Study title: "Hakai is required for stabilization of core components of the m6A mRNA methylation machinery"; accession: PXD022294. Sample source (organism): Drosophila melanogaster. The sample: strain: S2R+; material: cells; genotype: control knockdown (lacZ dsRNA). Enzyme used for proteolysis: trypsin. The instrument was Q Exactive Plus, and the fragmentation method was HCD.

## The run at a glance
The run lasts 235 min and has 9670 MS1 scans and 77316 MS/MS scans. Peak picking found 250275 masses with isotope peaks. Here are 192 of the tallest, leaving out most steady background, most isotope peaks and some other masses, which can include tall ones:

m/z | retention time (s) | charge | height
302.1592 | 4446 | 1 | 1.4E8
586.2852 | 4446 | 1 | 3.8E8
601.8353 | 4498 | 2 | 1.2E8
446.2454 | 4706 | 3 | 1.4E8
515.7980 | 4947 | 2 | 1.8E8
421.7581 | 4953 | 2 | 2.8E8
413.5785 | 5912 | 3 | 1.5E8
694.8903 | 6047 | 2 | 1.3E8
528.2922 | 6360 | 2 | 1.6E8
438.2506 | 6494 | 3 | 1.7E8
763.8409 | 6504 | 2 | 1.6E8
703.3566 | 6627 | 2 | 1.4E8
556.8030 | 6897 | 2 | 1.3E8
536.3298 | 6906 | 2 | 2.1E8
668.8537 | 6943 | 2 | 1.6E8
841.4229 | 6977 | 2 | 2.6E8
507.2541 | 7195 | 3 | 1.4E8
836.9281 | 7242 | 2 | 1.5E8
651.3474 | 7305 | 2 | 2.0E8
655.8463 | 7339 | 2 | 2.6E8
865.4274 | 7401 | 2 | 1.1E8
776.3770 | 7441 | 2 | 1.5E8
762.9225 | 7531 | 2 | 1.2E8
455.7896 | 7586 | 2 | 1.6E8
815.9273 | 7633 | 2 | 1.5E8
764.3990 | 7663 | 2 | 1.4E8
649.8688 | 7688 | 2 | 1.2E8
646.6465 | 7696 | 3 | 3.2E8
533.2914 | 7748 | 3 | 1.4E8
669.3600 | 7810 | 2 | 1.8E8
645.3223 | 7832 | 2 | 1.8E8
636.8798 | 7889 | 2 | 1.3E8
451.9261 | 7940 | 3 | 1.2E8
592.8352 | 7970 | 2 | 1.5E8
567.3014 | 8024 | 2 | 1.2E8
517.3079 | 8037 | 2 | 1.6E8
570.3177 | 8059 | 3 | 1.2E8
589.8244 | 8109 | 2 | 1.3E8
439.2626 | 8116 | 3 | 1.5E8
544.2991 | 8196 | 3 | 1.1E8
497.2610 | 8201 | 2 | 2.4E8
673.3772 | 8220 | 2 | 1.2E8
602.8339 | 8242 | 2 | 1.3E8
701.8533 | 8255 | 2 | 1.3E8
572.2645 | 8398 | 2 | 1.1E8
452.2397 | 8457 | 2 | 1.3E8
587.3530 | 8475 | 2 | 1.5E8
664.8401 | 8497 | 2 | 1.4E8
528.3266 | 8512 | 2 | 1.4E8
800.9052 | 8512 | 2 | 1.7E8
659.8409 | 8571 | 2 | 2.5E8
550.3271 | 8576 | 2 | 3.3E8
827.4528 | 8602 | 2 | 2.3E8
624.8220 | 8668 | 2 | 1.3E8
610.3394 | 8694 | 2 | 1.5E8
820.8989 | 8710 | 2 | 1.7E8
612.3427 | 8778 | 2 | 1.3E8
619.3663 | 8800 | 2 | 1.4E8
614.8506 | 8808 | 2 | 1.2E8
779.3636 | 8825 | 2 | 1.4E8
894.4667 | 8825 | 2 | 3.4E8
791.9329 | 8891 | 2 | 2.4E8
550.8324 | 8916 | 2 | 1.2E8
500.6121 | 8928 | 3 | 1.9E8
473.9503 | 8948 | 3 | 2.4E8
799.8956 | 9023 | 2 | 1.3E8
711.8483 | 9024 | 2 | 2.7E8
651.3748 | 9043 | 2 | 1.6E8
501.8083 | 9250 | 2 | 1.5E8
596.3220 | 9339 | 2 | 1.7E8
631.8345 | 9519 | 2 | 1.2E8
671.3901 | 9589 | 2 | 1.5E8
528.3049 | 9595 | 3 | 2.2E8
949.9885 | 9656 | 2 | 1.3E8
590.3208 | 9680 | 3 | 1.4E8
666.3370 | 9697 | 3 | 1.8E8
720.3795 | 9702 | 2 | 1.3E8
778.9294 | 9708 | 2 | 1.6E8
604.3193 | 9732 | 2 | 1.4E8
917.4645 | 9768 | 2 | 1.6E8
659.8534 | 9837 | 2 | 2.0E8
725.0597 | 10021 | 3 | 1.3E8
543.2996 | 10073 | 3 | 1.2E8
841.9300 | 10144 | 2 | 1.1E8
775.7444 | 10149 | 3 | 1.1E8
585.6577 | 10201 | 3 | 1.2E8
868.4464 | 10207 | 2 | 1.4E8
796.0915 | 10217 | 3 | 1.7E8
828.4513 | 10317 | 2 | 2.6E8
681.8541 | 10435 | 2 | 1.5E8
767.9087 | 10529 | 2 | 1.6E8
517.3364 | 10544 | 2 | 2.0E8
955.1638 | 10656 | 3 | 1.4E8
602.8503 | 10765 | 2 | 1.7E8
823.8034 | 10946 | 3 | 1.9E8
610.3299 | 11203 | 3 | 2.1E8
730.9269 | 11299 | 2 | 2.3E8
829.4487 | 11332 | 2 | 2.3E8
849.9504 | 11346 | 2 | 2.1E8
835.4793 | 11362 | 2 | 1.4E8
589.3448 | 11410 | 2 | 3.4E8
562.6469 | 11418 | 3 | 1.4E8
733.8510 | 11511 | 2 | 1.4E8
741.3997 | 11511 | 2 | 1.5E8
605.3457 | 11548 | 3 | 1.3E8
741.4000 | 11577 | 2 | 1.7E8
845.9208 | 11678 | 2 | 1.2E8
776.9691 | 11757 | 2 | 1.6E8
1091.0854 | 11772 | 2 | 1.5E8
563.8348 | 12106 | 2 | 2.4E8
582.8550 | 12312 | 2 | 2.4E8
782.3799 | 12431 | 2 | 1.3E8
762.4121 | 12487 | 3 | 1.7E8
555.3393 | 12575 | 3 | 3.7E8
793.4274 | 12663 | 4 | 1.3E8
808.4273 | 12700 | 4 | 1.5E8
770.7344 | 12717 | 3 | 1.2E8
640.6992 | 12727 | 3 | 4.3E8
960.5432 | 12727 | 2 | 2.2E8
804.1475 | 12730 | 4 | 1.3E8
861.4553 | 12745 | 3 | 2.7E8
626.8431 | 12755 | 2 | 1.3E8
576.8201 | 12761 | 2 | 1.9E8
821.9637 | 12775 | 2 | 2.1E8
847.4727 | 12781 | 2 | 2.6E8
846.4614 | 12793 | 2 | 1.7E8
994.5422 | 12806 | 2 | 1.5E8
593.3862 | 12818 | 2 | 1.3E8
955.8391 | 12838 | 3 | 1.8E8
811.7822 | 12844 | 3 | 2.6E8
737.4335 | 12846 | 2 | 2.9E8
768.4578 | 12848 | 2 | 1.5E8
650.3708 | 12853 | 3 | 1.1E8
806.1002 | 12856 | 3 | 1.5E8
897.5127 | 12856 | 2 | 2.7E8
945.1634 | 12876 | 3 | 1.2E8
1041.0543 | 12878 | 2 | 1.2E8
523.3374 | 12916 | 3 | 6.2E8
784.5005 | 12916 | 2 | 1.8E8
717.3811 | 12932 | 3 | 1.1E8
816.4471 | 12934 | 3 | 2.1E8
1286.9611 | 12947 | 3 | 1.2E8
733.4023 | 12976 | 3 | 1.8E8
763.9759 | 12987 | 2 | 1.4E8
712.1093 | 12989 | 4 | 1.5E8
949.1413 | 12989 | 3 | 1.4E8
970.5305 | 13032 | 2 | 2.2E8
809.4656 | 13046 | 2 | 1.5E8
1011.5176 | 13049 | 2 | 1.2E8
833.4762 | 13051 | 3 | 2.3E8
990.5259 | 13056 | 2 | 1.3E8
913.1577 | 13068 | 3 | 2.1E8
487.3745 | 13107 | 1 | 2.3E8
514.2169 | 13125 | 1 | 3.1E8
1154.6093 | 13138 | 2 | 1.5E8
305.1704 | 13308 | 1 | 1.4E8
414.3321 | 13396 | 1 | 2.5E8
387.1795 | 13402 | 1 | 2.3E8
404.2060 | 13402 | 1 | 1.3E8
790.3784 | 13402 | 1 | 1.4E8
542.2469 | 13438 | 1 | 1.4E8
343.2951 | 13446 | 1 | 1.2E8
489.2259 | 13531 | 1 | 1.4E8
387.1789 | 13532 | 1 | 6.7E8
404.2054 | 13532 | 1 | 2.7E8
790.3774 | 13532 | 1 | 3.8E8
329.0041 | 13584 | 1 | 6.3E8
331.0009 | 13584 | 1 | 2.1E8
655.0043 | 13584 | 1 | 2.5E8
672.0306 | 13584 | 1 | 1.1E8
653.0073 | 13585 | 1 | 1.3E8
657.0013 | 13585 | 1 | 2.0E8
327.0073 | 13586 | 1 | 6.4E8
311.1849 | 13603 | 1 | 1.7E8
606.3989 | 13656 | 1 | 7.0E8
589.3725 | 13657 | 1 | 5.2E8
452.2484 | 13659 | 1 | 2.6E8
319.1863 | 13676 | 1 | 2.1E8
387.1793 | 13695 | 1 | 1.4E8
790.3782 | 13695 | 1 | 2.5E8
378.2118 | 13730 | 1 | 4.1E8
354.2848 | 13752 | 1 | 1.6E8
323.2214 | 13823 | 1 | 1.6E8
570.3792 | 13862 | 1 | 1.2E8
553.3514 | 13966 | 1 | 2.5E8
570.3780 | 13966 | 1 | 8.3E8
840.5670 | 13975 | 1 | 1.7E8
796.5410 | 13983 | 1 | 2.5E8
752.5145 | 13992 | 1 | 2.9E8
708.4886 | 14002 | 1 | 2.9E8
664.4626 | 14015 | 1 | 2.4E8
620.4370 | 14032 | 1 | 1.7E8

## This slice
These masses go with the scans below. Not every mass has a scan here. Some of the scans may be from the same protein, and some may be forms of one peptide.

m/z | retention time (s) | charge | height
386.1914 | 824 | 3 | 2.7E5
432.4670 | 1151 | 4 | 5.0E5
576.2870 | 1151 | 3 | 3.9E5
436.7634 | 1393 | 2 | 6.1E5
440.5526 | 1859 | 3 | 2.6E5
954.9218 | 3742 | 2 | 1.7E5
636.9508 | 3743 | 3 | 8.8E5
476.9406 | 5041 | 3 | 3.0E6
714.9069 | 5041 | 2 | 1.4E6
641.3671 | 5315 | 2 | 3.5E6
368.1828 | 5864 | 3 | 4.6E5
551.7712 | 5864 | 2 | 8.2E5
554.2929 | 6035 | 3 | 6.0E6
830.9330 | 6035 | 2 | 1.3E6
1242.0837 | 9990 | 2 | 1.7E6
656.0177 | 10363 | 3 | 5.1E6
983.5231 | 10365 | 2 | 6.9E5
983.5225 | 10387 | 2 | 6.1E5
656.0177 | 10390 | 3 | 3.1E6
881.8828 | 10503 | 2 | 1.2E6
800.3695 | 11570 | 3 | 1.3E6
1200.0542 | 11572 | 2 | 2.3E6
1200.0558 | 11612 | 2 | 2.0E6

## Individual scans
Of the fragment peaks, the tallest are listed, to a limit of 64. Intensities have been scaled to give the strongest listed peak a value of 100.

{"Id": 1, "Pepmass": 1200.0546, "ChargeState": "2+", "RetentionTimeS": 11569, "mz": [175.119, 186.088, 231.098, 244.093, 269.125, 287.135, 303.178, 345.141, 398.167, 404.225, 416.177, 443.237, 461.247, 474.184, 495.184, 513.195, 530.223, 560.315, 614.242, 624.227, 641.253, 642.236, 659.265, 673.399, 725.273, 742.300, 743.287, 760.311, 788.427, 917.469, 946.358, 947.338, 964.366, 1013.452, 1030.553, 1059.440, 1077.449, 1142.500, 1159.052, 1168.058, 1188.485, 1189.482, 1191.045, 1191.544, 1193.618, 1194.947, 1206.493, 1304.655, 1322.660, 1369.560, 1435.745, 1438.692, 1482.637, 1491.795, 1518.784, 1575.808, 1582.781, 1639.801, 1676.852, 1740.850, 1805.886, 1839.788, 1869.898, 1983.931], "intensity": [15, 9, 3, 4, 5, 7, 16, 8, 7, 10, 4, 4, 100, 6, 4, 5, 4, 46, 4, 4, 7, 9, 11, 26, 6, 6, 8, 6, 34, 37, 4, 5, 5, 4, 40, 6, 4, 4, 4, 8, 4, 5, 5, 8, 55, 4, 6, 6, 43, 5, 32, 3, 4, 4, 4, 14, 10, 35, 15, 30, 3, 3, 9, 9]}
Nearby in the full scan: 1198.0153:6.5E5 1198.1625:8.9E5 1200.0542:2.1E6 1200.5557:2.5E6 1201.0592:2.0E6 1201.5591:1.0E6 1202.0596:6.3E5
Fragment ions: [(175.119, "y(1) +R"), (303.178, "y(2) +Q"), (404.225, "y(3) +T"), (461.247, "y(4) +G"), (560.315, "y(5) +V"), (673.399, "y(6) +I"), (788.427, "y(7) +D"), (917.469, "y(8) +E"), (1030.553, "y(9) +L"), (1193.618, "y(10) +Y"), (1322.660, "y(11) +E"), (1435.745, "y(12) +L"), (1582.781, "y(13) +M[Oxidation]"), (1639.801, "y(14) +G"), (1740.850, "y(15) +T"), (1869.898, "y(16) +E"), (1983.931, "y(17) +N"), (186.088, "b(2) +GQ"), (287.135, "b(3) +T"), (416.177, "b(4) +E"), (530.223, "b(5) +N"), (659.265, "b(6) +E"), (760.311, "b(7) +T"), (964.366, "b(9) +GM[Oxidation]"), (1077.449, "b(10) +L"), (1206.493, "b(11) +E"), (1369.560, "b(12) +Y"), (1482.637, "b(13) +L"), (1839.788, "b(16) +EDI"), (443.237, "y(4)-H2O"), (1304.655, "y(11)-H2O"), (1518.784, "y(13)-CH4SO"), (1575.808, "y(14)-CH4SO"), (1676.852, "y(15)-CH4SO"), (1805.886, "y(16)-CH4SO"), (269.125, "b(3)-H2O"), (398.167, "b(4)-H2O"), (513.195, "b(5)-NH3"), (641.253, "b(6)-H2O"), (642.236, "b(6)-NH3"), (742.300, "b(7)-H2O"), (743.287, "b(7)-NH3"), (946.358, "b(9)-H2O"), (947.338, "b(9)-NH3"), (1013.452, "b(10)-CH4SO"), (1059.440, "b(10)-H2O"), (1142.500, "b(11)-CH4SO"), (1188.485, "b(11)-H2O"), (1168.058, "prec-CH4SO²⁺"), (1191.045, "prec-H2O²⁺"), (1191.544, "prec-NH3²⁺"), (231.098, "internal TE"), (244.093, "internal EN"), (345.141, "internal TEN"), (474.184, "internal TENE"), (1189.482, "b(11)-H2O+i")]
Suggested sequence: GQTENETGM[Oxidation]LEYLEDIVGTQR [0.99]

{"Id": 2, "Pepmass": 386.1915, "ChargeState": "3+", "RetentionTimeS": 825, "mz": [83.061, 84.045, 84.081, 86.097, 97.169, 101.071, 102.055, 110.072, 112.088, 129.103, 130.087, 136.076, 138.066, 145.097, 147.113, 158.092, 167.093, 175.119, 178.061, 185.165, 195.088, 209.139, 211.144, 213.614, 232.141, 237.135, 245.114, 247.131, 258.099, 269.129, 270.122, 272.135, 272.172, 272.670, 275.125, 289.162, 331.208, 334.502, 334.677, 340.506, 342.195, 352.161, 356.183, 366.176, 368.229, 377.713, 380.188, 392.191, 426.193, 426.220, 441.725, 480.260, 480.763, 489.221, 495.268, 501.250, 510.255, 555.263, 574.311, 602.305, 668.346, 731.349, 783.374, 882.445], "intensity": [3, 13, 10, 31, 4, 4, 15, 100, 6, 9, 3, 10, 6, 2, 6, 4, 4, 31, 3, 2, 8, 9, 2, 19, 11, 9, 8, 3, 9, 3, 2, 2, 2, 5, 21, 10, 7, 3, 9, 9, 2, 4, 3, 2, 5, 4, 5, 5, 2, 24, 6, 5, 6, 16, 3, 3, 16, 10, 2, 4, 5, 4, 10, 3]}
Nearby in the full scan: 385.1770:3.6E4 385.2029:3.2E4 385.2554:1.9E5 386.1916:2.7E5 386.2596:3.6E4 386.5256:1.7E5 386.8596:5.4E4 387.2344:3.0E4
Fragment ions: [(175.119, "y(1) +R"), (289.162, "y(2) +N"), (426.220, "y(3) +H"), (213.614, "y(3)²⁺"), (555.263, "y(4) +E"), (668.346, "y(5) +L"), (334.677, "y(5)²⁺"), (783.374, "y(6) +D"), (392.191, "y(6)²⁺"), (882.445, "y(7) +V"), (441.725, "y(7)²⁺"), (510.255, "y(8)²⁺ +H"), (340.506, "y(8)³⁺"), (275.125, "b(2) +HH"), (138.066, "b(2)²⁺"), (489.221, "b(4) +VD"), (245.114, "b(4)²⁺"), (602.305, "b(5) +L"), (731.349, "b(6) +E"), (366.176, "b(6)²⁺"), (158.092, "y(1)-NH3"), (272.135, "y(2)-NH3"), (269.129, "y(4)-H2O²⁺"), (501.250, "y(8)-H2O²⁺"), (356.183, "b(3)-H2O"), (247.131, "a(2)"), (574.311, "a(5)"), (380.188, "prec-H2O³⁺"), (209.139, "internal HV-CO"), (237.135, "internal HV"), (352.161, "internal HVD"), (84.045, "immonium E-H2O"), (86.097, "immonium L/I"), (102.055, "immonium E"), (110.072, "immonium H"), (112.088, "immonium R-NH3")]
Suggested sequence: HHVDLEHNR [0.99]

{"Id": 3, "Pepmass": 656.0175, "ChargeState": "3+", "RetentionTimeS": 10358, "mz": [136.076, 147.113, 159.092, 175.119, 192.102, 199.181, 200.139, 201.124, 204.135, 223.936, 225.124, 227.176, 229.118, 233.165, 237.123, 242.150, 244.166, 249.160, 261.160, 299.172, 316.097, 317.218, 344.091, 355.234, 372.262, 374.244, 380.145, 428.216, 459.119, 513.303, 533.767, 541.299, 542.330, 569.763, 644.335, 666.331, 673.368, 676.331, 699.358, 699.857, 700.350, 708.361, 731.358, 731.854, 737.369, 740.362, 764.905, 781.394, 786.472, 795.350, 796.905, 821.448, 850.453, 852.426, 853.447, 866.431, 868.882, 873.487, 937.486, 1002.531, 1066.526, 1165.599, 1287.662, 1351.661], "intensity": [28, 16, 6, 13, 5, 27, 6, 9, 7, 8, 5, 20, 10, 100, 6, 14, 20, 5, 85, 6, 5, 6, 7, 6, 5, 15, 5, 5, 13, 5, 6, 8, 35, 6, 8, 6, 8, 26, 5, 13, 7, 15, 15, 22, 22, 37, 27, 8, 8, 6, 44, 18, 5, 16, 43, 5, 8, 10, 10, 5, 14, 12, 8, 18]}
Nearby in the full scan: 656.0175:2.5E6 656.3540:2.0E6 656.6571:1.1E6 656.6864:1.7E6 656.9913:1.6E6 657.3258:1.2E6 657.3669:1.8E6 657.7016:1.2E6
Fragment ions: [(147.113, "y(1) +K"), (244.166, "y(2) +P"), (372.262, "y(3) +K"), (666.331, "y(5) +M[Oxidation]M[Oxidation]"), (737.369, "y(6) +A"), (850.453, "y(7) +I"), (937.486, "y(8) +S"), (1066.526, "y(9) +E"), (533.767, "y(9)²⁺"), (1165.599, "y(10) +V"), (1351.661, "y(12) +GE"), (676.331, "y(12)²⁺"), (740.362, "y(13)²⁺ +Q"), (796.905, "y(14)²⁺ +L"), (853.447, "y(15)²⁺ +I"), (261.160, "b(2) +FL"), (374.244, "b(3) +I"), (355.234, "y(3)-NH3"), (673.368, "y(6)-CH4SO"), (873.487, "y(8)-CH4SO"), (1002.531, "y(9)-CH4SO"), (1287.662, "y(12)-CH4SO"), (644.335, "y(12)-CH4SO²⁺"), (708.361, "y(13)-CH4SO²⁺"), (731.358, "y(13)-H2O²⁺"), (731.854, "y(13)-NH3²⁺"), (764.905, "y(14)-CH4SO²⁺"), (821.448, "y(15)-CH4SO²⁺"), (233.165, "a(2)"), (199.181, "internal LI-CO"), (201.124, "internal SI"), (227.176, "internal LI"), (229.118, "internal EV"), (242.150, "internal LQ"), (299.172, "internal LQG"), (428.216, "internal LQGE")]
Suggested sequence: FLILQGEVESIAM[Oxidation]M[Oxidation]KPK [0.99]

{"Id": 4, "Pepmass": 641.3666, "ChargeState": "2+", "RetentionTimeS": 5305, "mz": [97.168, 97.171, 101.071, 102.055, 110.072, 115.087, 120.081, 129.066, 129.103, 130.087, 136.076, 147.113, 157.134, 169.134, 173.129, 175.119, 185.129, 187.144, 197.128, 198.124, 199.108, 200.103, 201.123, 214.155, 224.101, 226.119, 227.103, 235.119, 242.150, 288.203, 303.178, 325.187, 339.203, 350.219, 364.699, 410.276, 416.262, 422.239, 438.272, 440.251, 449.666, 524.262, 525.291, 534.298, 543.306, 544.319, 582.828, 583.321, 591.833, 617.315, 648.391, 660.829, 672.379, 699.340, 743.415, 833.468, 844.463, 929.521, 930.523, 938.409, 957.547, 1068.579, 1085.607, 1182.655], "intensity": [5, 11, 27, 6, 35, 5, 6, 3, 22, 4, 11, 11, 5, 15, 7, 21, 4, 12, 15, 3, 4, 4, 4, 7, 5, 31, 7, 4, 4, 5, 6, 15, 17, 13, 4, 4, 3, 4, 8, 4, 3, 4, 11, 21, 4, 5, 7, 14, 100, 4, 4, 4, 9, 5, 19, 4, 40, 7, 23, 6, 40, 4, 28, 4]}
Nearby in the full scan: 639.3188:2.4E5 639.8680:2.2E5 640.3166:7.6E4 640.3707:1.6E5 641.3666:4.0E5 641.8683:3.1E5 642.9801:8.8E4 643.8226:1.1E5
Fragment ions: [(175.119, "y(1) +R"), (288.203, "y(2) +L"), (416.262, "y(3) +Q"), (544.319, "y(4) +Q"), (672.379, "y(5) +Q"), (743.415, "y(6) +A"), (844.463, "y(7) +T"), (957.547, "y(8) +L"), (1085.607, "y(9) +Q"), (543.306, "y(9)²⁺"), (1182.655, "y(10) +P"), (591.833, "y(10)²⁺"), (197.128, "b(2) +VP"), (325.187, "b(3) +Q"), (438.272, "b(4) +L"), (1068.579, "y(9)-NH3"), (534.298, "y(9)-H2O²⁺"), (582.828, "y(10)-H2O²⁺"), (583.321, "y(10)-NH3²⁺"), (169.134, "a(2)"), (410.276, "a(4)"), (198.124, "internal PQ-CO"), (200.103, "internal AQ"), (214.155, "internal QL-CO"), (226.119, "internal PQ"), (242.150, "internal QL"), (339.203, "internal PQL"), (440.251, "internal PQLT"), (101.071, "immonium Q")]
Suggested sequence: VPQLTAQQQLR [0.99]

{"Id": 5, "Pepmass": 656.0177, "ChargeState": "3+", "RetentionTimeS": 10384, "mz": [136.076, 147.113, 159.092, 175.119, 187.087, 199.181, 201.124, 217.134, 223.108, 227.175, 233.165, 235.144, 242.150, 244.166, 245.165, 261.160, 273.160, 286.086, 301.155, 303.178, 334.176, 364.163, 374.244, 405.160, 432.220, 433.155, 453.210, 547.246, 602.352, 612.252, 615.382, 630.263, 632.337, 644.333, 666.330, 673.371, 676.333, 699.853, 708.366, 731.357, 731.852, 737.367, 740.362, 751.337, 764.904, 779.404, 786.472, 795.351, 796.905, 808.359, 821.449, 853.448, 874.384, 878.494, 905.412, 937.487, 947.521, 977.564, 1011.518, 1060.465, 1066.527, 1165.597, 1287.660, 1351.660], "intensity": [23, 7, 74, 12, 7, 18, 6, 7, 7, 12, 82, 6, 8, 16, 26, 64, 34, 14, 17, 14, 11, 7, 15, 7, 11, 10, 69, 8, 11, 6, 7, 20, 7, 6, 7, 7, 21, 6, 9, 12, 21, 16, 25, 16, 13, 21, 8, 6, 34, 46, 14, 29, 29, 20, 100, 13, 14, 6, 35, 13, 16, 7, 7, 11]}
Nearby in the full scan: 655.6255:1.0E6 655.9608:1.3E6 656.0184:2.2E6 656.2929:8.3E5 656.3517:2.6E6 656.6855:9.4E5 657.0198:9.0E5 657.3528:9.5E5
Same precursor as scan 3 and at about the same time. The peaks in common include scan 3's y(8), y(9), y(10), y(12), y(12)²⁺, y(13)²⁺, y(14)²⁺ and y(15)²⁺.
Fragment ions: [(147.113, "y(1) +K"), (244.166, "y(2) +P"), (666.330, "y(5) +M[Oxidation]M[Oxidation]K"), (737.367, "y(6) +A"), (937.487, "y(8) +SI"), (1066.527, "y(9) +E"), (1165.597, "y(10) +V"), (1351.660, "y(12) +GE"), (676.333, "y(12)²⁺"), (740.362, "y(13)²⁺ +Q"), (796.905, "y(14)²⁺ +L"), (853.448, "y(15)²⁺ +I"), (261.160, "b(2) +FL"), (374.244, "b(3) +I"), (615.382, "b(5) +LQ"), (673.371, "y(6)-CH4SO"), (1287.660, "y(12)-CH4SO"), (644.333, "y(12)-CH4SO²⁺"), (708.366, "y(13)-CH4SO²⁺"), (731.357, "y(13)-H2O²⁺"), (731.852, "y(13)-NH3²⁺"), (764.904, "y(14)-CH4SO²⁺"), (821.449, "y(15)-CH4SO²⁺"), (233.165, "a(2)")]
Suggested sequence: FLILQGEVESIAM[Oxidation]M[Oxidation]KPK [0.99]

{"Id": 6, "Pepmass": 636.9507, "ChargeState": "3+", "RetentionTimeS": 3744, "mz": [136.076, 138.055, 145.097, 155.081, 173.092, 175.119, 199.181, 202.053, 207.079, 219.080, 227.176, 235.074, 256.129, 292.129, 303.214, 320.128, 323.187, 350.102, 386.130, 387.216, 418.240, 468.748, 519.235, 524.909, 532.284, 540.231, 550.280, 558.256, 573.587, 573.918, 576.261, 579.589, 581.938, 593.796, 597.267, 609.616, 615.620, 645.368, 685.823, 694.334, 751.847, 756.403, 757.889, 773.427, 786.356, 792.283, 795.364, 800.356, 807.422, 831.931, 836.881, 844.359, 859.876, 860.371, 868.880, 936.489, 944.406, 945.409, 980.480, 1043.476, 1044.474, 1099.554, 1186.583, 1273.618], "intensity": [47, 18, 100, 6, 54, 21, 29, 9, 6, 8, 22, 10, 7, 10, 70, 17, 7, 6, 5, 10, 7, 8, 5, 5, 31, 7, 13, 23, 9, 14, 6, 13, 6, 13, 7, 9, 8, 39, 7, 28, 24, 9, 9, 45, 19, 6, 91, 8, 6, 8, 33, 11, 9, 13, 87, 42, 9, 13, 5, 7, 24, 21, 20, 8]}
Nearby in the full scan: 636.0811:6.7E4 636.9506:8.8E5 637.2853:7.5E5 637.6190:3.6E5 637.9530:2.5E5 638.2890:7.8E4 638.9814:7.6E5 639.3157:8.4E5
Fragment ions: [(175.119, "y(1) +R"), (303.214, "y(2) +K"), (418.240, "y(3) +D"), (532.284, "y(4) +N"), (645.368, "y(5) +I"), (323.187, "y(5)²⁺"), (773.427, "y(6) +Q"), (387.216, "y(6)²⁺"), (936.489, "y(7) +Y"), (468.748, "y(7)²⁺"), (1099.554, "y(8) +Y"), (550.280, "y(8)²⁺"), (1186.583, "y(9) +S"), (593.796, "y(9)²⁺"), (1273.618, "y(10) +S"), (694.334, "y(11)²⁺ +N"), (751.847, "y(12)²⁺ +D"), (795.364, "y(13)²⁺ +S"), (868.880, "y(14)²⁺ +M[Oxidation]"), (579.589, "y(14)³⁺"), (173.092, "b(2) +TA"), (320.128, "b(3) +M[Oxidation]"), (756.403, "y(6)-NH3"), (685.823, "y(11)-NH3²⁺"), (786.356, "y(13)-H2O²⁺"), (836.881, "y(14)-CH4SO²⁺"), (859.876, "y(14)-H2O²⁺"), (860.371, "y(14)-NH3²⁺"), (155.081, "b(2)-H2O"), (256.129, "b(3)-CH4SO"), (792.283, "b(8)-H2O"), (145.097, "a(2)"), (292.129, "a(3)"), (615.620, "prec-CH4SO³⁺"), (207.079, "internal M[Oxidation]S-CO"), (219.080, "internal AM[Oxidation]"), (235.074, "internal M[Oxidation]S"), (350.102, "internal M[Oxidation]SD"), (136.076, "immonium Y")]
Suggested sequence: TAM[Oxidation]SDNSSYYQINDKR [0.99]

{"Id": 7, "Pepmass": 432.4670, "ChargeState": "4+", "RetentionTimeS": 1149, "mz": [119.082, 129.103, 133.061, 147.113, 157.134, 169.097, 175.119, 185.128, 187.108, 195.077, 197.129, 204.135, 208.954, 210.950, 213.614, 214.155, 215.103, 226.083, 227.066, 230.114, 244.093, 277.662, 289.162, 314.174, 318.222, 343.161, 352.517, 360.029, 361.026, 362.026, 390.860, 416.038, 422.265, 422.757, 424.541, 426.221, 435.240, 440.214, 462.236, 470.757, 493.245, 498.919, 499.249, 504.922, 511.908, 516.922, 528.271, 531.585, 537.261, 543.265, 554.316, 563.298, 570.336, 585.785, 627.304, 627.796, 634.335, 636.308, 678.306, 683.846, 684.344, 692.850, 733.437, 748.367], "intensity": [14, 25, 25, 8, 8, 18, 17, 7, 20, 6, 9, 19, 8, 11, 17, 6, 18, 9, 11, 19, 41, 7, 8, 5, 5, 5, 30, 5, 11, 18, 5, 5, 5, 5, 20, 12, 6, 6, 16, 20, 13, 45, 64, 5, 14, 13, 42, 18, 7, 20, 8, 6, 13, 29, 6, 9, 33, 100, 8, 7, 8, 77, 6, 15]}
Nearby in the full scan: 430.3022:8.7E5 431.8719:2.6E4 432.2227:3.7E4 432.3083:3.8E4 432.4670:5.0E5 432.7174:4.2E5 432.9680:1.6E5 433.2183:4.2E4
Fragment ions: [(175.119, "y(1) +R"), (289.162, "y(2) +N"), (426.221, "y(3) +H"), (213.614, "y(3)²⁺"), (554.316, "y(4) +K"), (277.662, "y(4)²⁺"), (470.757, "y(7)²⁺ +RTE"), (314.174, "y(7)³⁺"), (528.271, "y(8)²⁺ +D"), (352.517, "y(8)³⁺"), (585.785, "y(9)²⁺ +D"), (390.860, "y(9)³⁺"), (636.308, "y(10)²⁺ +T"), (424.541, "y(10)³⁺"), (692.850, "y(11)²⁺ +L"), (462.236, "y(11)³⁺"), (504.922, "y(12)³⁺ +Q"), (543.265, "y(13)³⁺ +D"), (215.103, "b(2) +VD"), (343.161, "b(3) +Q"), (627.304, "y(10)-H2O²⁺"), (627.796, "y(10)-NH3²⁺"), (683.846, "y(11)-H2O²⁺"), (684.344, "y(11)-NH3²⁺"), (748.367, "y(12)-NH3²⁺"), (187.108, "a(2)"), (244.093, "internal DQ")]
Suggested sequence: VDQLTDDRTEKHNR [0.99]

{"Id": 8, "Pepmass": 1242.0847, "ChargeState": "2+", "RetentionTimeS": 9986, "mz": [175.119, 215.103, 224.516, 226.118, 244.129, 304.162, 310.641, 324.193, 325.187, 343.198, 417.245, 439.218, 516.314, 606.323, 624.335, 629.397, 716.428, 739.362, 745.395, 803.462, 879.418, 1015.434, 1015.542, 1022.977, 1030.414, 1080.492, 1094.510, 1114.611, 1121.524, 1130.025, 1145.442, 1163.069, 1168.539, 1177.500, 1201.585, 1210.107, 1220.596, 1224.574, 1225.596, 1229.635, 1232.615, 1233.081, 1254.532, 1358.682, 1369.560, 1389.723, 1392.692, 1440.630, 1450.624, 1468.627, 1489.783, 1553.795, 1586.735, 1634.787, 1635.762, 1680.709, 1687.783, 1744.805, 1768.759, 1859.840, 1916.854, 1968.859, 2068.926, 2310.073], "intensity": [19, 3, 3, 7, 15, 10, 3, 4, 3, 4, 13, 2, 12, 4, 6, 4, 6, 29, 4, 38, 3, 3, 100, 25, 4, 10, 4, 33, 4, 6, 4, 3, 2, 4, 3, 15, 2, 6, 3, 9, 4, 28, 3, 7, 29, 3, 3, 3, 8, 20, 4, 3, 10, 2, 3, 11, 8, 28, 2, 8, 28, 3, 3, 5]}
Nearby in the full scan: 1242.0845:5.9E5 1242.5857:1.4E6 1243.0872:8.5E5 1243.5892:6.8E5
Fragment ions: [(175.119, "y(1) +R"), (304.162, "y(2) +E"), (417.245, "y(3) +I"), (516.314, "y(4) +V"), (629.397, "y(5) +I"), (716.428, "y(6) +S"), (803.462, "y(7) +S"), (1015.542, "y(9) +PD"), (1114.611, "y(10) +V"), (1229.635, "y(11) +D"), (1358.682, "y(12) +E"), (1586.735, "y(13) +C[Nethylmaleimide]"), (1687.783, "y(14) +T"), (1744.805, "y(15) +G"), (1859.840, "y(16) +D"), (1916.854, "y(17) +G"), (1022.977, "y(18)²⁺ +K"), (1080.492, "y(19)²⁺ +D"), (1130.025, "y(20)²⁺ +V"), (324.193, "b(3) +[Gln->pyro-Glu]-QIV"), (439.218, "b(4) +D"), (624.335, "b(6) +KG"), (739.362, "b(7) +D"), (1254.532, "b(11)"), (1369.560, "b(12) +D"), (1468.627, "b(13) +V"), (1680.709, "b(15) +PD"), (606.323, "b(6)-H2O"), (879.418, "b(9)-H2O"), (1450.624, "b(13)-H2O"), (1440.630, "a(13)"), (1233.081, "prec-H2O²⁺"), (215.103, "internal VD"), (244.129, "internal DK"), (343.198, "internal VDK")]
Suggested sequence: [Gln->pyro-Glu]-QIVDKGDGTC[Nethylmaleimide]EDVPDSSIVIER [0.99]

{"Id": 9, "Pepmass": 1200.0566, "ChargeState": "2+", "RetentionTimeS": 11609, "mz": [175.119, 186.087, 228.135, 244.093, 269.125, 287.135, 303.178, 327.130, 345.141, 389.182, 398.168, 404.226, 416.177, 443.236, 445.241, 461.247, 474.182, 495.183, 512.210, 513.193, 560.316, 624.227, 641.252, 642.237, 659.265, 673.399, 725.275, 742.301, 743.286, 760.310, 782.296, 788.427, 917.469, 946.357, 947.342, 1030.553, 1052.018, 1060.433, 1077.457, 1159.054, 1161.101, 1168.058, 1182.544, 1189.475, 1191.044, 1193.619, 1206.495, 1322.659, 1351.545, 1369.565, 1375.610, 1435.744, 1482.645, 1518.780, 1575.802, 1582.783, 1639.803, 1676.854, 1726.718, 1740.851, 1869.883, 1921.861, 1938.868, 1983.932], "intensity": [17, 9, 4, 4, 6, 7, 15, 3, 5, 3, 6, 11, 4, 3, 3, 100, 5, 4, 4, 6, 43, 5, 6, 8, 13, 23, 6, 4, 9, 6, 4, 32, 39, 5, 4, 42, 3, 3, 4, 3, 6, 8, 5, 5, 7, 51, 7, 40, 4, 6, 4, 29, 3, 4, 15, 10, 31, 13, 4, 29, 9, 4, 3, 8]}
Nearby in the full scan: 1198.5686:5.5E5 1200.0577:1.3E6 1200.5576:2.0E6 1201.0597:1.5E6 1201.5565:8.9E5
Same precursor as scan 1. Shared peaks include scan 1's y(10), y(11), y(12), y(13), y(14), y(15), y(16) and y(17).
Fragment ions: [(175.119, "y(1) +R"), (303.178, "y(2) +Q"), (404.226, "y(3) +T"), (461.247, "y(4) +G"), (560.316, "y(5) +V"), (673.399, "y(6) +I"), (788.427, "y(7) +D"), (917.469, "y(8) +E"), (1030.553, "y(9) +L"), (1193.619, "y(10) +Y"), (1322.659, "y(11) +E"), (1435.744, "y(12) +L"), (1582.783, "y(13) +M[Oxidation]"), (1639.803, "y(14) +G"), (1740.851, "y(15) +T"), (1869.883, "y(16) +E"), (1983.932, "y(17) +N"), (186.087, "b(2) +GQ"), (287.135, "b(3) +T"), (416.177, "b(4) +E"), (659.265, "b(6) +NE"), (760.310, "b(7) +T"), (1077.457, "b(10) +GM[Oxidation]L"), (1206.495, "b(11) +E"), (1369.565, "b(12) +Y"), (1482.645, "b(13) +L"), (1726.718, "b(15) +ED"), (1938.868, "b(17) +IV"), (443.236, "y(4)-H2O"), (1518.780, "y(13)-CH4SO"), (1575.802, "y(14)-CH4SO"), (1676.854, "y(15)-CH4SO"), (269.125, "b(3)-H2O"), (398.168, "b(4)-H2O"), (512.210, "b(5)-H2O"), (513.193, "b(5)-NH3"), (641.252, "b(6)-H2O"), (642.237, "b(6)-NH3"), (742.301, "b(7)-H2O"), (743.286, "b(7)-NH3"), (946.357, "b(9)-H2O"), (947.342, "b(9)-NH3"), (1060.433, "b(10)-NH3"), (1189.475, "b(11)-NH3"), (1351.545, "b(12)-H2O"), (1168.058, "prec-CH4SO²⁺"), (1191.044, "prec-H2O²⁺"), (244.093, "internal EN"), (327.130, "internal TEN-H2O"), (345.141, "internal TEN"), (474.182, "internal TENE")]
Suggested sequence: GQTENETGM[Oxidation]LEYLEDIVGTQR [0.99]

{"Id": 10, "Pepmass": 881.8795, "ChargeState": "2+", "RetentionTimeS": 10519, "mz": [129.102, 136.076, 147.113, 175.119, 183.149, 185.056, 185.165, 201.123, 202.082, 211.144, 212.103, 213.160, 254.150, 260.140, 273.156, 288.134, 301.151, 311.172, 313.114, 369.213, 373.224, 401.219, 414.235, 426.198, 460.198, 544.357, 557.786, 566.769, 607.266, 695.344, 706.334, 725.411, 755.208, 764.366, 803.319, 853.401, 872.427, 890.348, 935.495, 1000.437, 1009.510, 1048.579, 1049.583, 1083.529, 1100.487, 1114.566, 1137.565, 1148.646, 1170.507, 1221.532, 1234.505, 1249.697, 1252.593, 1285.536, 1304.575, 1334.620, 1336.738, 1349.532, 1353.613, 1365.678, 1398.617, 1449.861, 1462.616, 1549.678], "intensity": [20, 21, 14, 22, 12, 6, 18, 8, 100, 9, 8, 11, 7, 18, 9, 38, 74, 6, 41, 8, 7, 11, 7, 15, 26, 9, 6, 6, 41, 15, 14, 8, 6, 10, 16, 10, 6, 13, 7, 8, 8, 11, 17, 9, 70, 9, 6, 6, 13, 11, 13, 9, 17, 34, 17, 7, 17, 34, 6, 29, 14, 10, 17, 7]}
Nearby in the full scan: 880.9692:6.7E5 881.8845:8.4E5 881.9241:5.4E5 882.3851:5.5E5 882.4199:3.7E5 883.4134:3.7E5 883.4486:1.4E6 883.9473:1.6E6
Fragment ions: [(175.119, "y(1) +R"), (460.198, "y(3) +GC[Nethylmaleimide]"), (607.266, "y(4) +F"), (706.334, "y(5) +V"), (853.401, "y(6) +F"), (1000.437, "y(7) +M[Oxidation]"), (1234.505, "y(9) +SM[Oxidation]"), (1349.532, "y(10) +D"), (1462.616, "y(11) +I"), (202.082, "b(2) +SN"), (301.151, "b(3) +V"), (414.235, "b(4) +I"), (1170.507, "y(9)-CH4SO"), (1285.536, "y(10)-CH4SO"), (1398.617, "y(11)-CH4SO"), (185.056, "b(2)-NH3"), (273.156, "a(3)")]
Suggested sequence: SNVIDSM[Oxidation]M[Oxidation]FVFGC[Nethylmaleimide]R [0.99]

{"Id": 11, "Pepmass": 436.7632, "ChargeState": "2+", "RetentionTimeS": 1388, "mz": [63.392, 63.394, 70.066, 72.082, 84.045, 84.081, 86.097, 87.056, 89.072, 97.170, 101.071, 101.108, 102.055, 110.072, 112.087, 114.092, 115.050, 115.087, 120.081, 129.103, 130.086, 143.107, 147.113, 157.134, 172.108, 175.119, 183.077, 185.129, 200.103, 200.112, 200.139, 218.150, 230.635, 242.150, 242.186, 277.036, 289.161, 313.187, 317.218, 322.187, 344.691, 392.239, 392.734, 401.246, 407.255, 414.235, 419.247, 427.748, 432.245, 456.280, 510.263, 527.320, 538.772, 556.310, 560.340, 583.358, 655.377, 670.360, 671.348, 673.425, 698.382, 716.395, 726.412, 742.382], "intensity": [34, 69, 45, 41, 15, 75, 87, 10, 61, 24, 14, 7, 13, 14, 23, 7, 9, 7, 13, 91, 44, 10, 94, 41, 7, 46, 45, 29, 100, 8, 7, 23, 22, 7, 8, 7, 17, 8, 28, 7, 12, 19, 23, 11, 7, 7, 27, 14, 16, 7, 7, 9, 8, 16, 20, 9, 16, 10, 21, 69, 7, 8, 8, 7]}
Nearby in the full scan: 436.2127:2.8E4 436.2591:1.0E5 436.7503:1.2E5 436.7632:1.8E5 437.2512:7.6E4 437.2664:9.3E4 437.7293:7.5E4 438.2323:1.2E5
Fragment ions: [(147.113, "y(1) +K"), (218.150, "y(2) +A"), (317.218, "y(3) +V"), (432.245, "y(4) +D"), (560.340, "y(5) +K"), (673.425, "y(6) +L"), (401.246, "y(7)²⁺ +Q"), (200.103, "b(2) +AQ"), (313.187, "b(3) +L"), (556.310, "b(5) +KD"), (655.377, "b(6) +V"), (726.412, "b(7) +A"), (129.103, "y(1)-H2O"), (130.086, "y(1)-NH3"), (200.139, "y(2)-H2O"), (414.235, "y(4)-H2O"), (392.239, "y(7)-H2O²⁺"), (392.734, "y(7)-NH3²⁺"), (183.077, "b(2)-NH3"), (172.108, "a(2)"), (242.150, "internal QL"), (242.186, "internal LK"), (456.280, "internal LKDV"), (72.082, "immonium V"), (84.045, "immonium Q-NH3"), (84.081, "immonium K-NH3"), (86.097, "immonium L/I"), (101.071, "immonium Q"), (101.108, "immonium K")]
Suggested sequence: AQLKDVAK [0.99]

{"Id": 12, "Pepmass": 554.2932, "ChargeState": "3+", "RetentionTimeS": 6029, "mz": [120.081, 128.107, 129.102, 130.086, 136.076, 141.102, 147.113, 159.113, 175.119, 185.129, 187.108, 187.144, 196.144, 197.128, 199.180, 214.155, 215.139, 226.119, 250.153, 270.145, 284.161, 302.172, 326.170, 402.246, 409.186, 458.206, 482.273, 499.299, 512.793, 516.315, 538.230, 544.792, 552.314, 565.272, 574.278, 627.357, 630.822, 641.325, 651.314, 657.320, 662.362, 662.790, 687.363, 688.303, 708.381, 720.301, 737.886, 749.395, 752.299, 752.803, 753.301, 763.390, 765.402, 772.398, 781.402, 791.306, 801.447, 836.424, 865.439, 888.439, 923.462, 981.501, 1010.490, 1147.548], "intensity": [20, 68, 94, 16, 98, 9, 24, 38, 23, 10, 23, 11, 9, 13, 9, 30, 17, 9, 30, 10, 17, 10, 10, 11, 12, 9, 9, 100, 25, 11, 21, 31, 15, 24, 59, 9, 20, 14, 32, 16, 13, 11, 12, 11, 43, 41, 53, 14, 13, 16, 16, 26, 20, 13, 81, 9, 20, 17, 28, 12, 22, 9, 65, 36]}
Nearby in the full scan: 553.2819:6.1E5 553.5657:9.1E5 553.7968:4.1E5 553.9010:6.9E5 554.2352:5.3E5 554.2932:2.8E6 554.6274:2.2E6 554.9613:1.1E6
Fragment ions: [(175.119, "y(1) +R"), (402.246, "y(3) +NL"), (499.299, "y(4) +P"), (250.153, "y(4)²⁺"), (662.362, "y(5) +Y"), (749.395, "y(6) +S"), (836.424, "y(7) +S"), (923.462, "y(8) +S"), (1010.490, "y(9) +S"), (1147.548, "y(10) +H"), (574.278, "y(10)²⁺"), (630.822, "y(11)²⁺ +I"), (687.363, "y(12)²⁺ +L"), (737.886, "y(13)²⁺ +T"), (781.402, "y(14)²⁺ +S"), (187.108, "b(2) +VS"), (482.273, "y(4)-NH3"), (565.272, "y(10)-H2O²⁺"), (772.398, "y(14)-H2O²⁺"), (270.145, "b(3)-H2O"), (981.501, "b(10)-H2O"), (159.113, "a(2)"), (187.144, "internal TL-CO"), (197.128, "internal TL-H2O"), (215.139, "internal TL"), (284.161, "internal STL-H2O"), (302.172, "internal STL"), (136.076, "immonium Y")]
Suggested sequence: VSTLIHSSSSYPNLR [0.99]

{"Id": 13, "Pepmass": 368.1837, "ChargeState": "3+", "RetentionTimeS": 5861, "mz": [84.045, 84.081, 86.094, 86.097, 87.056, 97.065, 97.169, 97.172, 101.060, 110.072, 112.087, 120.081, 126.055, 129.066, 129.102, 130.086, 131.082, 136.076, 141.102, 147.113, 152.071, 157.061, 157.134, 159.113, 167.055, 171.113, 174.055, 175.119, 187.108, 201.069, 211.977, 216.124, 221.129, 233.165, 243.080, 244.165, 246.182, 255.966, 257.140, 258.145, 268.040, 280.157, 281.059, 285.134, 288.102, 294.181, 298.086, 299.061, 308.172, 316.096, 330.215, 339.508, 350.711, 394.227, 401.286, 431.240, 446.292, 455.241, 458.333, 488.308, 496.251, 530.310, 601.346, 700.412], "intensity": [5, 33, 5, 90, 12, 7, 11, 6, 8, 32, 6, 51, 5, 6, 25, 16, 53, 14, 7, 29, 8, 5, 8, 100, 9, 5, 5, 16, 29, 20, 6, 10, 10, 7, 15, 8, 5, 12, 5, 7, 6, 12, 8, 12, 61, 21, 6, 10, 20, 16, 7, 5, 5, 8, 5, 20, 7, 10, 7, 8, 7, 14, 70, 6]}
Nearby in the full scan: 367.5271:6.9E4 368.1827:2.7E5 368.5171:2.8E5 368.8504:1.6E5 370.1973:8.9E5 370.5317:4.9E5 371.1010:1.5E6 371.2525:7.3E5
Fragment ions: [(147.113, "y(1) +K"), (294.181, "y(2) +F"), (431.240, "y(3) +H"), (216.124, "y(3)²⁺"), (530.310, "y(4) +V"), (601.346, "y(5) +A"), (700.412, "y(6) +V"), (350.711, "y(6)²⁺"), (394.227, "y(7)²⁺ +S"), (316.096, "b(2) +SC[Nethylmaleimide]"), (129.102, "y(1)-H2O"), (130.086, "y(1)-NH3"), (298.086, "b(2)-H2O"), (288.102, "a(2)"), (258.145, "internal SVA"), (308.172, "internal AVH"), (455.241, "internal AVHF"), (84.081, "immonium K-NH3"), (110.072, "immonium H"), (120.081, "immonium F")]
Suggested sequence: SC[Nethylmaleimide]SVAVHFK [0.99]

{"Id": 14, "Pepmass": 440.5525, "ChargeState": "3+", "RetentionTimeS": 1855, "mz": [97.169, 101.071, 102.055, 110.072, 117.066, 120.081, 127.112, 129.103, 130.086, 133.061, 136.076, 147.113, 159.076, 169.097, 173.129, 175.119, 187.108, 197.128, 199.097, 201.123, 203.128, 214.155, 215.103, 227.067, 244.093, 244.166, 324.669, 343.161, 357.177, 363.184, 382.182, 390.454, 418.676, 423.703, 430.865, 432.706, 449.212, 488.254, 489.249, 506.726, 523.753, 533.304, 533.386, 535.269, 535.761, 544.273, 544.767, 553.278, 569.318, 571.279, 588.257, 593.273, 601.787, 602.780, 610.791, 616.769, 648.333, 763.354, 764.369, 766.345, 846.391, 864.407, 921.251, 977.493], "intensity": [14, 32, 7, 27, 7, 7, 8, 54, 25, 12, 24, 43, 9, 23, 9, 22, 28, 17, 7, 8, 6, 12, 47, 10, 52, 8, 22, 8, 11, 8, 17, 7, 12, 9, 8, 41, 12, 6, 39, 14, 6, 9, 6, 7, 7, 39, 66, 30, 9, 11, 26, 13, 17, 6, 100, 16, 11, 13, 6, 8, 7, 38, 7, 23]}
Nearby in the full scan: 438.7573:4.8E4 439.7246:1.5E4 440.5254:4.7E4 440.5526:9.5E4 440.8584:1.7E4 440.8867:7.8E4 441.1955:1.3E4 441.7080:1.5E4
Against scan 7, the neutral mass is about 407.20 Da lighter. Recurring here: that scan's b(2) and b(3). Moved by the same mass, divided by the ion's charge: that scan's y(4) to 147.113 (y(1) here), y(8)²⁺ to 324.669 (y(5)²⁺ here), y(9)²⁺ to 382.182 (y(6)²⁺ here), y(10)²⁺ to 432.706 (y(7)²⁺ here), y(11)²⁺ to 489.249 (y(8)²⁺ here).
Fragment ions: [(147.113, "y(1) +K"), (533.304, "y(4) +RTE"), (648.333, "y(5) +D"), (324.669, "y(5)²⁺"), (763.354, "y(6) +D"), (382.182, "y(6)²⁺"), (864.407, "y(7) +T"), (432.706, "y(7)²⁺"), (977.493, "y(8) +L"), (489.249, "y(8)²⁺"), (553.278, "y(9)²⁺ +Q"), (610.791, "y(10)²⁺ +D"), (215.103, "b(2) +VD"), (343.161, "b(3) +Q"), (129.103, "y(1)-H2O"), (130.086, "y(1)-NH3"), (846.391, "y(7)-H2O"), (423.703, "y(7)-H2O²⁺"), (544.273, "y(9)-H2O²⁺"), (544.767, "y(9)-NH3²⁺"), (601.787, "y(10)-H2O²⁺"), (187.108, "a(2)"), (244.093, "internal DQ"), (357.177, "internal DQL"), (101.071, "immonium Q"), (102.055, "immonium E")]
Suggested sequence: VDQLTDDRTEK [0.99]

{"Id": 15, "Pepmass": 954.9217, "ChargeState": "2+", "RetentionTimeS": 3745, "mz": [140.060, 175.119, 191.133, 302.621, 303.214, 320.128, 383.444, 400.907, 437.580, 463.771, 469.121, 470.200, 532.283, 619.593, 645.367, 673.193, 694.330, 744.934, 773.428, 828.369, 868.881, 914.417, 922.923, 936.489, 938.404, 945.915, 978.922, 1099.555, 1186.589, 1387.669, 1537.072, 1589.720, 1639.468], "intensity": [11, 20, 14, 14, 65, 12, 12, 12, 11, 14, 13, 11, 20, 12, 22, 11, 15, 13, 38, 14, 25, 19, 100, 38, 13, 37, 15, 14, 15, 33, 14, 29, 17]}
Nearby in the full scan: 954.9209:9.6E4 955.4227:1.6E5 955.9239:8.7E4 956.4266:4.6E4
Same neutral mass as scan 6, at another charge and at about the same time. The peaks in common include scan 6's y(4), y(5), y(6), y(7), y(8), y(9), y(11)²⁺ and y(14)²⁺.
Fragment ions: [(175.119, "y(1) +R"), (303.214, "y(2) +K"), (532.283, "y(4) +ND"), (645.367, "y(5) +I"), (773.428, "y(6) +Q"), (936.489, "y(7) +Y"), (1099.555, "y(8) +Y"), (1186.589, "y(9) +S"), (1387.669, "y(11) +NS"), (694.330, "y(11)²⁺"), (1589.720, "y(13) +SD"), (868.881, "y(14)²⁺ +M[Oxidation]"), (320.128, "b(3) +TAM[Oxidation]"), (922.923, "prec-CH4SO²⁺"), (945.915, "prec-H2O²⁺")]
Suggested sequence: TAM[Oxidation]SDNSSYYQINDKR [0.99]

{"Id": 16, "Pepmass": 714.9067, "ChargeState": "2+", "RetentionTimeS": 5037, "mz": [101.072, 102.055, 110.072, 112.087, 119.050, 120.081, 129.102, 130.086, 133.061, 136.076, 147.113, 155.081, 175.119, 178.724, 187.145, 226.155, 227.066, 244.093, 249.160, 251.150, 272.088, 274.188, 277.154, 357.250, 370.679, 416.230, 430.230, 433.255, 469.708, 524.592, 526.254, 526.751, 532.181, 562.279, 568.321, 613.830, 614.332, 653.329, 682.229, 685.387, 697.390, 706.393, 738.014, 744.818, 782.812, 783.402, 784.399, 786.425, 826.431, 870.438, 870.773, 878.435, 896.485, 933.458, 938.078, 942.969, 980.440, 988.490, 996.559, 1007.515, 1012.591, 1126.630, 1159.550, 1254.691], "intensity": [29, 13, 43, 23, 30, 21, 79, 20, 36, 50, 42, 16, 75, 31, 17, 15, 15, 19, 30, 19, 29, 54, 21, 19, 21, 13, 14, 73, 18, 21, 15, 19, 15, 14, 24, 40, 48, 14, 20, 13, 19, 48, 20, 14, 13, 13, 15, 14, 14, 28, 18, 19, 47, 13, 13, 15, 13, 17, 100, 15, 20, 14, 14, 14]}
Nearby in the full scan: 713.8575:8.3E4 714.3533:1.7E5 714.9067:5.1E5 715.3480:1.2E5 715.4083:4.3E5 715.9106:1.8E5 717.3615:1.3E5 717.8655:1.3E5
Fragment ions: [(175.119, "y(1) +R"), (786.425, "y(6)"), (996.559, "y(8) +PL"), (277.154, "b(2) +YI"), (433.255, "b(3) +R"), (1012.591, "b(8)"), (1126.630, "b(9) +N"), (1254.691, "b(10) +Q"), (568.321, "y(9)-NH3²⁺"), (416.230, "b(3)-NH3"), (249.160, "a(2)"), (706.393, "prec-NH3²⁺"), (101.072, "immonium Q"), (112.087, "immonium R-NH3"), (136.076, "immonium Y")]
Suggested sequence: YIRPLQQINQR [0.98]

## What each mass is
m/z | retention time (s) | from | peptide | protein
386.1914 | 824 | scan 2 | HHVDLEHNR | glu
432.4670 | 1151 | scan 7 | VDQLTDDRTEKHNR | glu
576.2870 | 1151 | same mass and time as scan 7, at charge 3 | VDQLTDDRTEKHNR | glu
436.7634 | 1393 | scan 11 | AQLKDVAK | glu
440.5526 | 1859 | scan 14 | VDQLTDDRTEK | glu
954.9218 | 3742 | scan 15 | TAM[Oxidation]SDNSSYYQINDKR | glu
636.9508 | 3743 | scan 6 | TAM[Oxidation]SDNSSYYQINDKR | glu
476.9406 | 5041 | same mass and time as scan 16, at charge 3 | YIRPLQQINQR | glu
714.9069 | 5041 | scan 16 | YIRPLQQINQR | glu
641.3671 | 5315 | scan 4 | VPQLTAQQQLR | glu
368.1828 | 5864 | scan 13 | SC[Nethylmaleimide]SVAVHFK | glu
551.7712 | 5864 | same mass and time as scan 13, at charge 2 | SC[Nethylmaleimide]SVAVHFK | glu
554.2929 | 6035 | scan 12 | VSTLIHSSSSYPNLR | glu
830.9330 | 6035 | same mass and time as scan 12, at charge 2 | VSTLIHSSSSYPNLR | glu
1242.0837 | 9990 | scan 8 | [Gln->pyro-Glu]-QIVDKGDGTC[Nethylmaleimide]EDVPDSSIVIER | glu
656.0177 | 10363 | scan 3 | FLILQGEVESIAM[Oxidation]M[Oxidation]KPK | glu
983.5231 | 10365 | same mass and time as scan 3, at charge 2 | FLILQGEVESIAM[Oxidation]M[Oxidation]KPK | glu
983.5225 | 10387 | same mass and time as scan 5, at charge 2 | FLILQGEVESIAM[Oxidation]M[Oxidation]KPK | glu
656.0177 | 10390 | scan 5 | FLILQGEVESIAM[Oxidation]M[Oxidation]KPK | glu
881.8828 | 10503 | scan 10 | SNVIDSM[Oxidation]M[Oxidation]FVFGC[Nethylmaleimide]R | glu
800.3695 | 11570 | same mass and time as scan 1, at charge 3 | GQTENETGM[Oxidation]LEYLEDIVGTQR | glu
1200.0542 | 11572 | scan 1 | GQTENETGM[Oxidation]LEYLEDIVGTQR | glu
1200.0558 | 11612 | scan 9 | GQTENETGM[Oxidation]LEYLEDIVGTQR | glu

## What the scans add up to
- Scans 1, 2, 3, 4, 5, 6, 7, 8, 9, 10, 11, 12, 13, 14, 15 and 16: 13 peptides of Structural maintenance of chromosomes protein (glu, Q9V3A7). These scans cover residues 25-35, 125-138, 147-216 and 221-292 of its 1409 residues.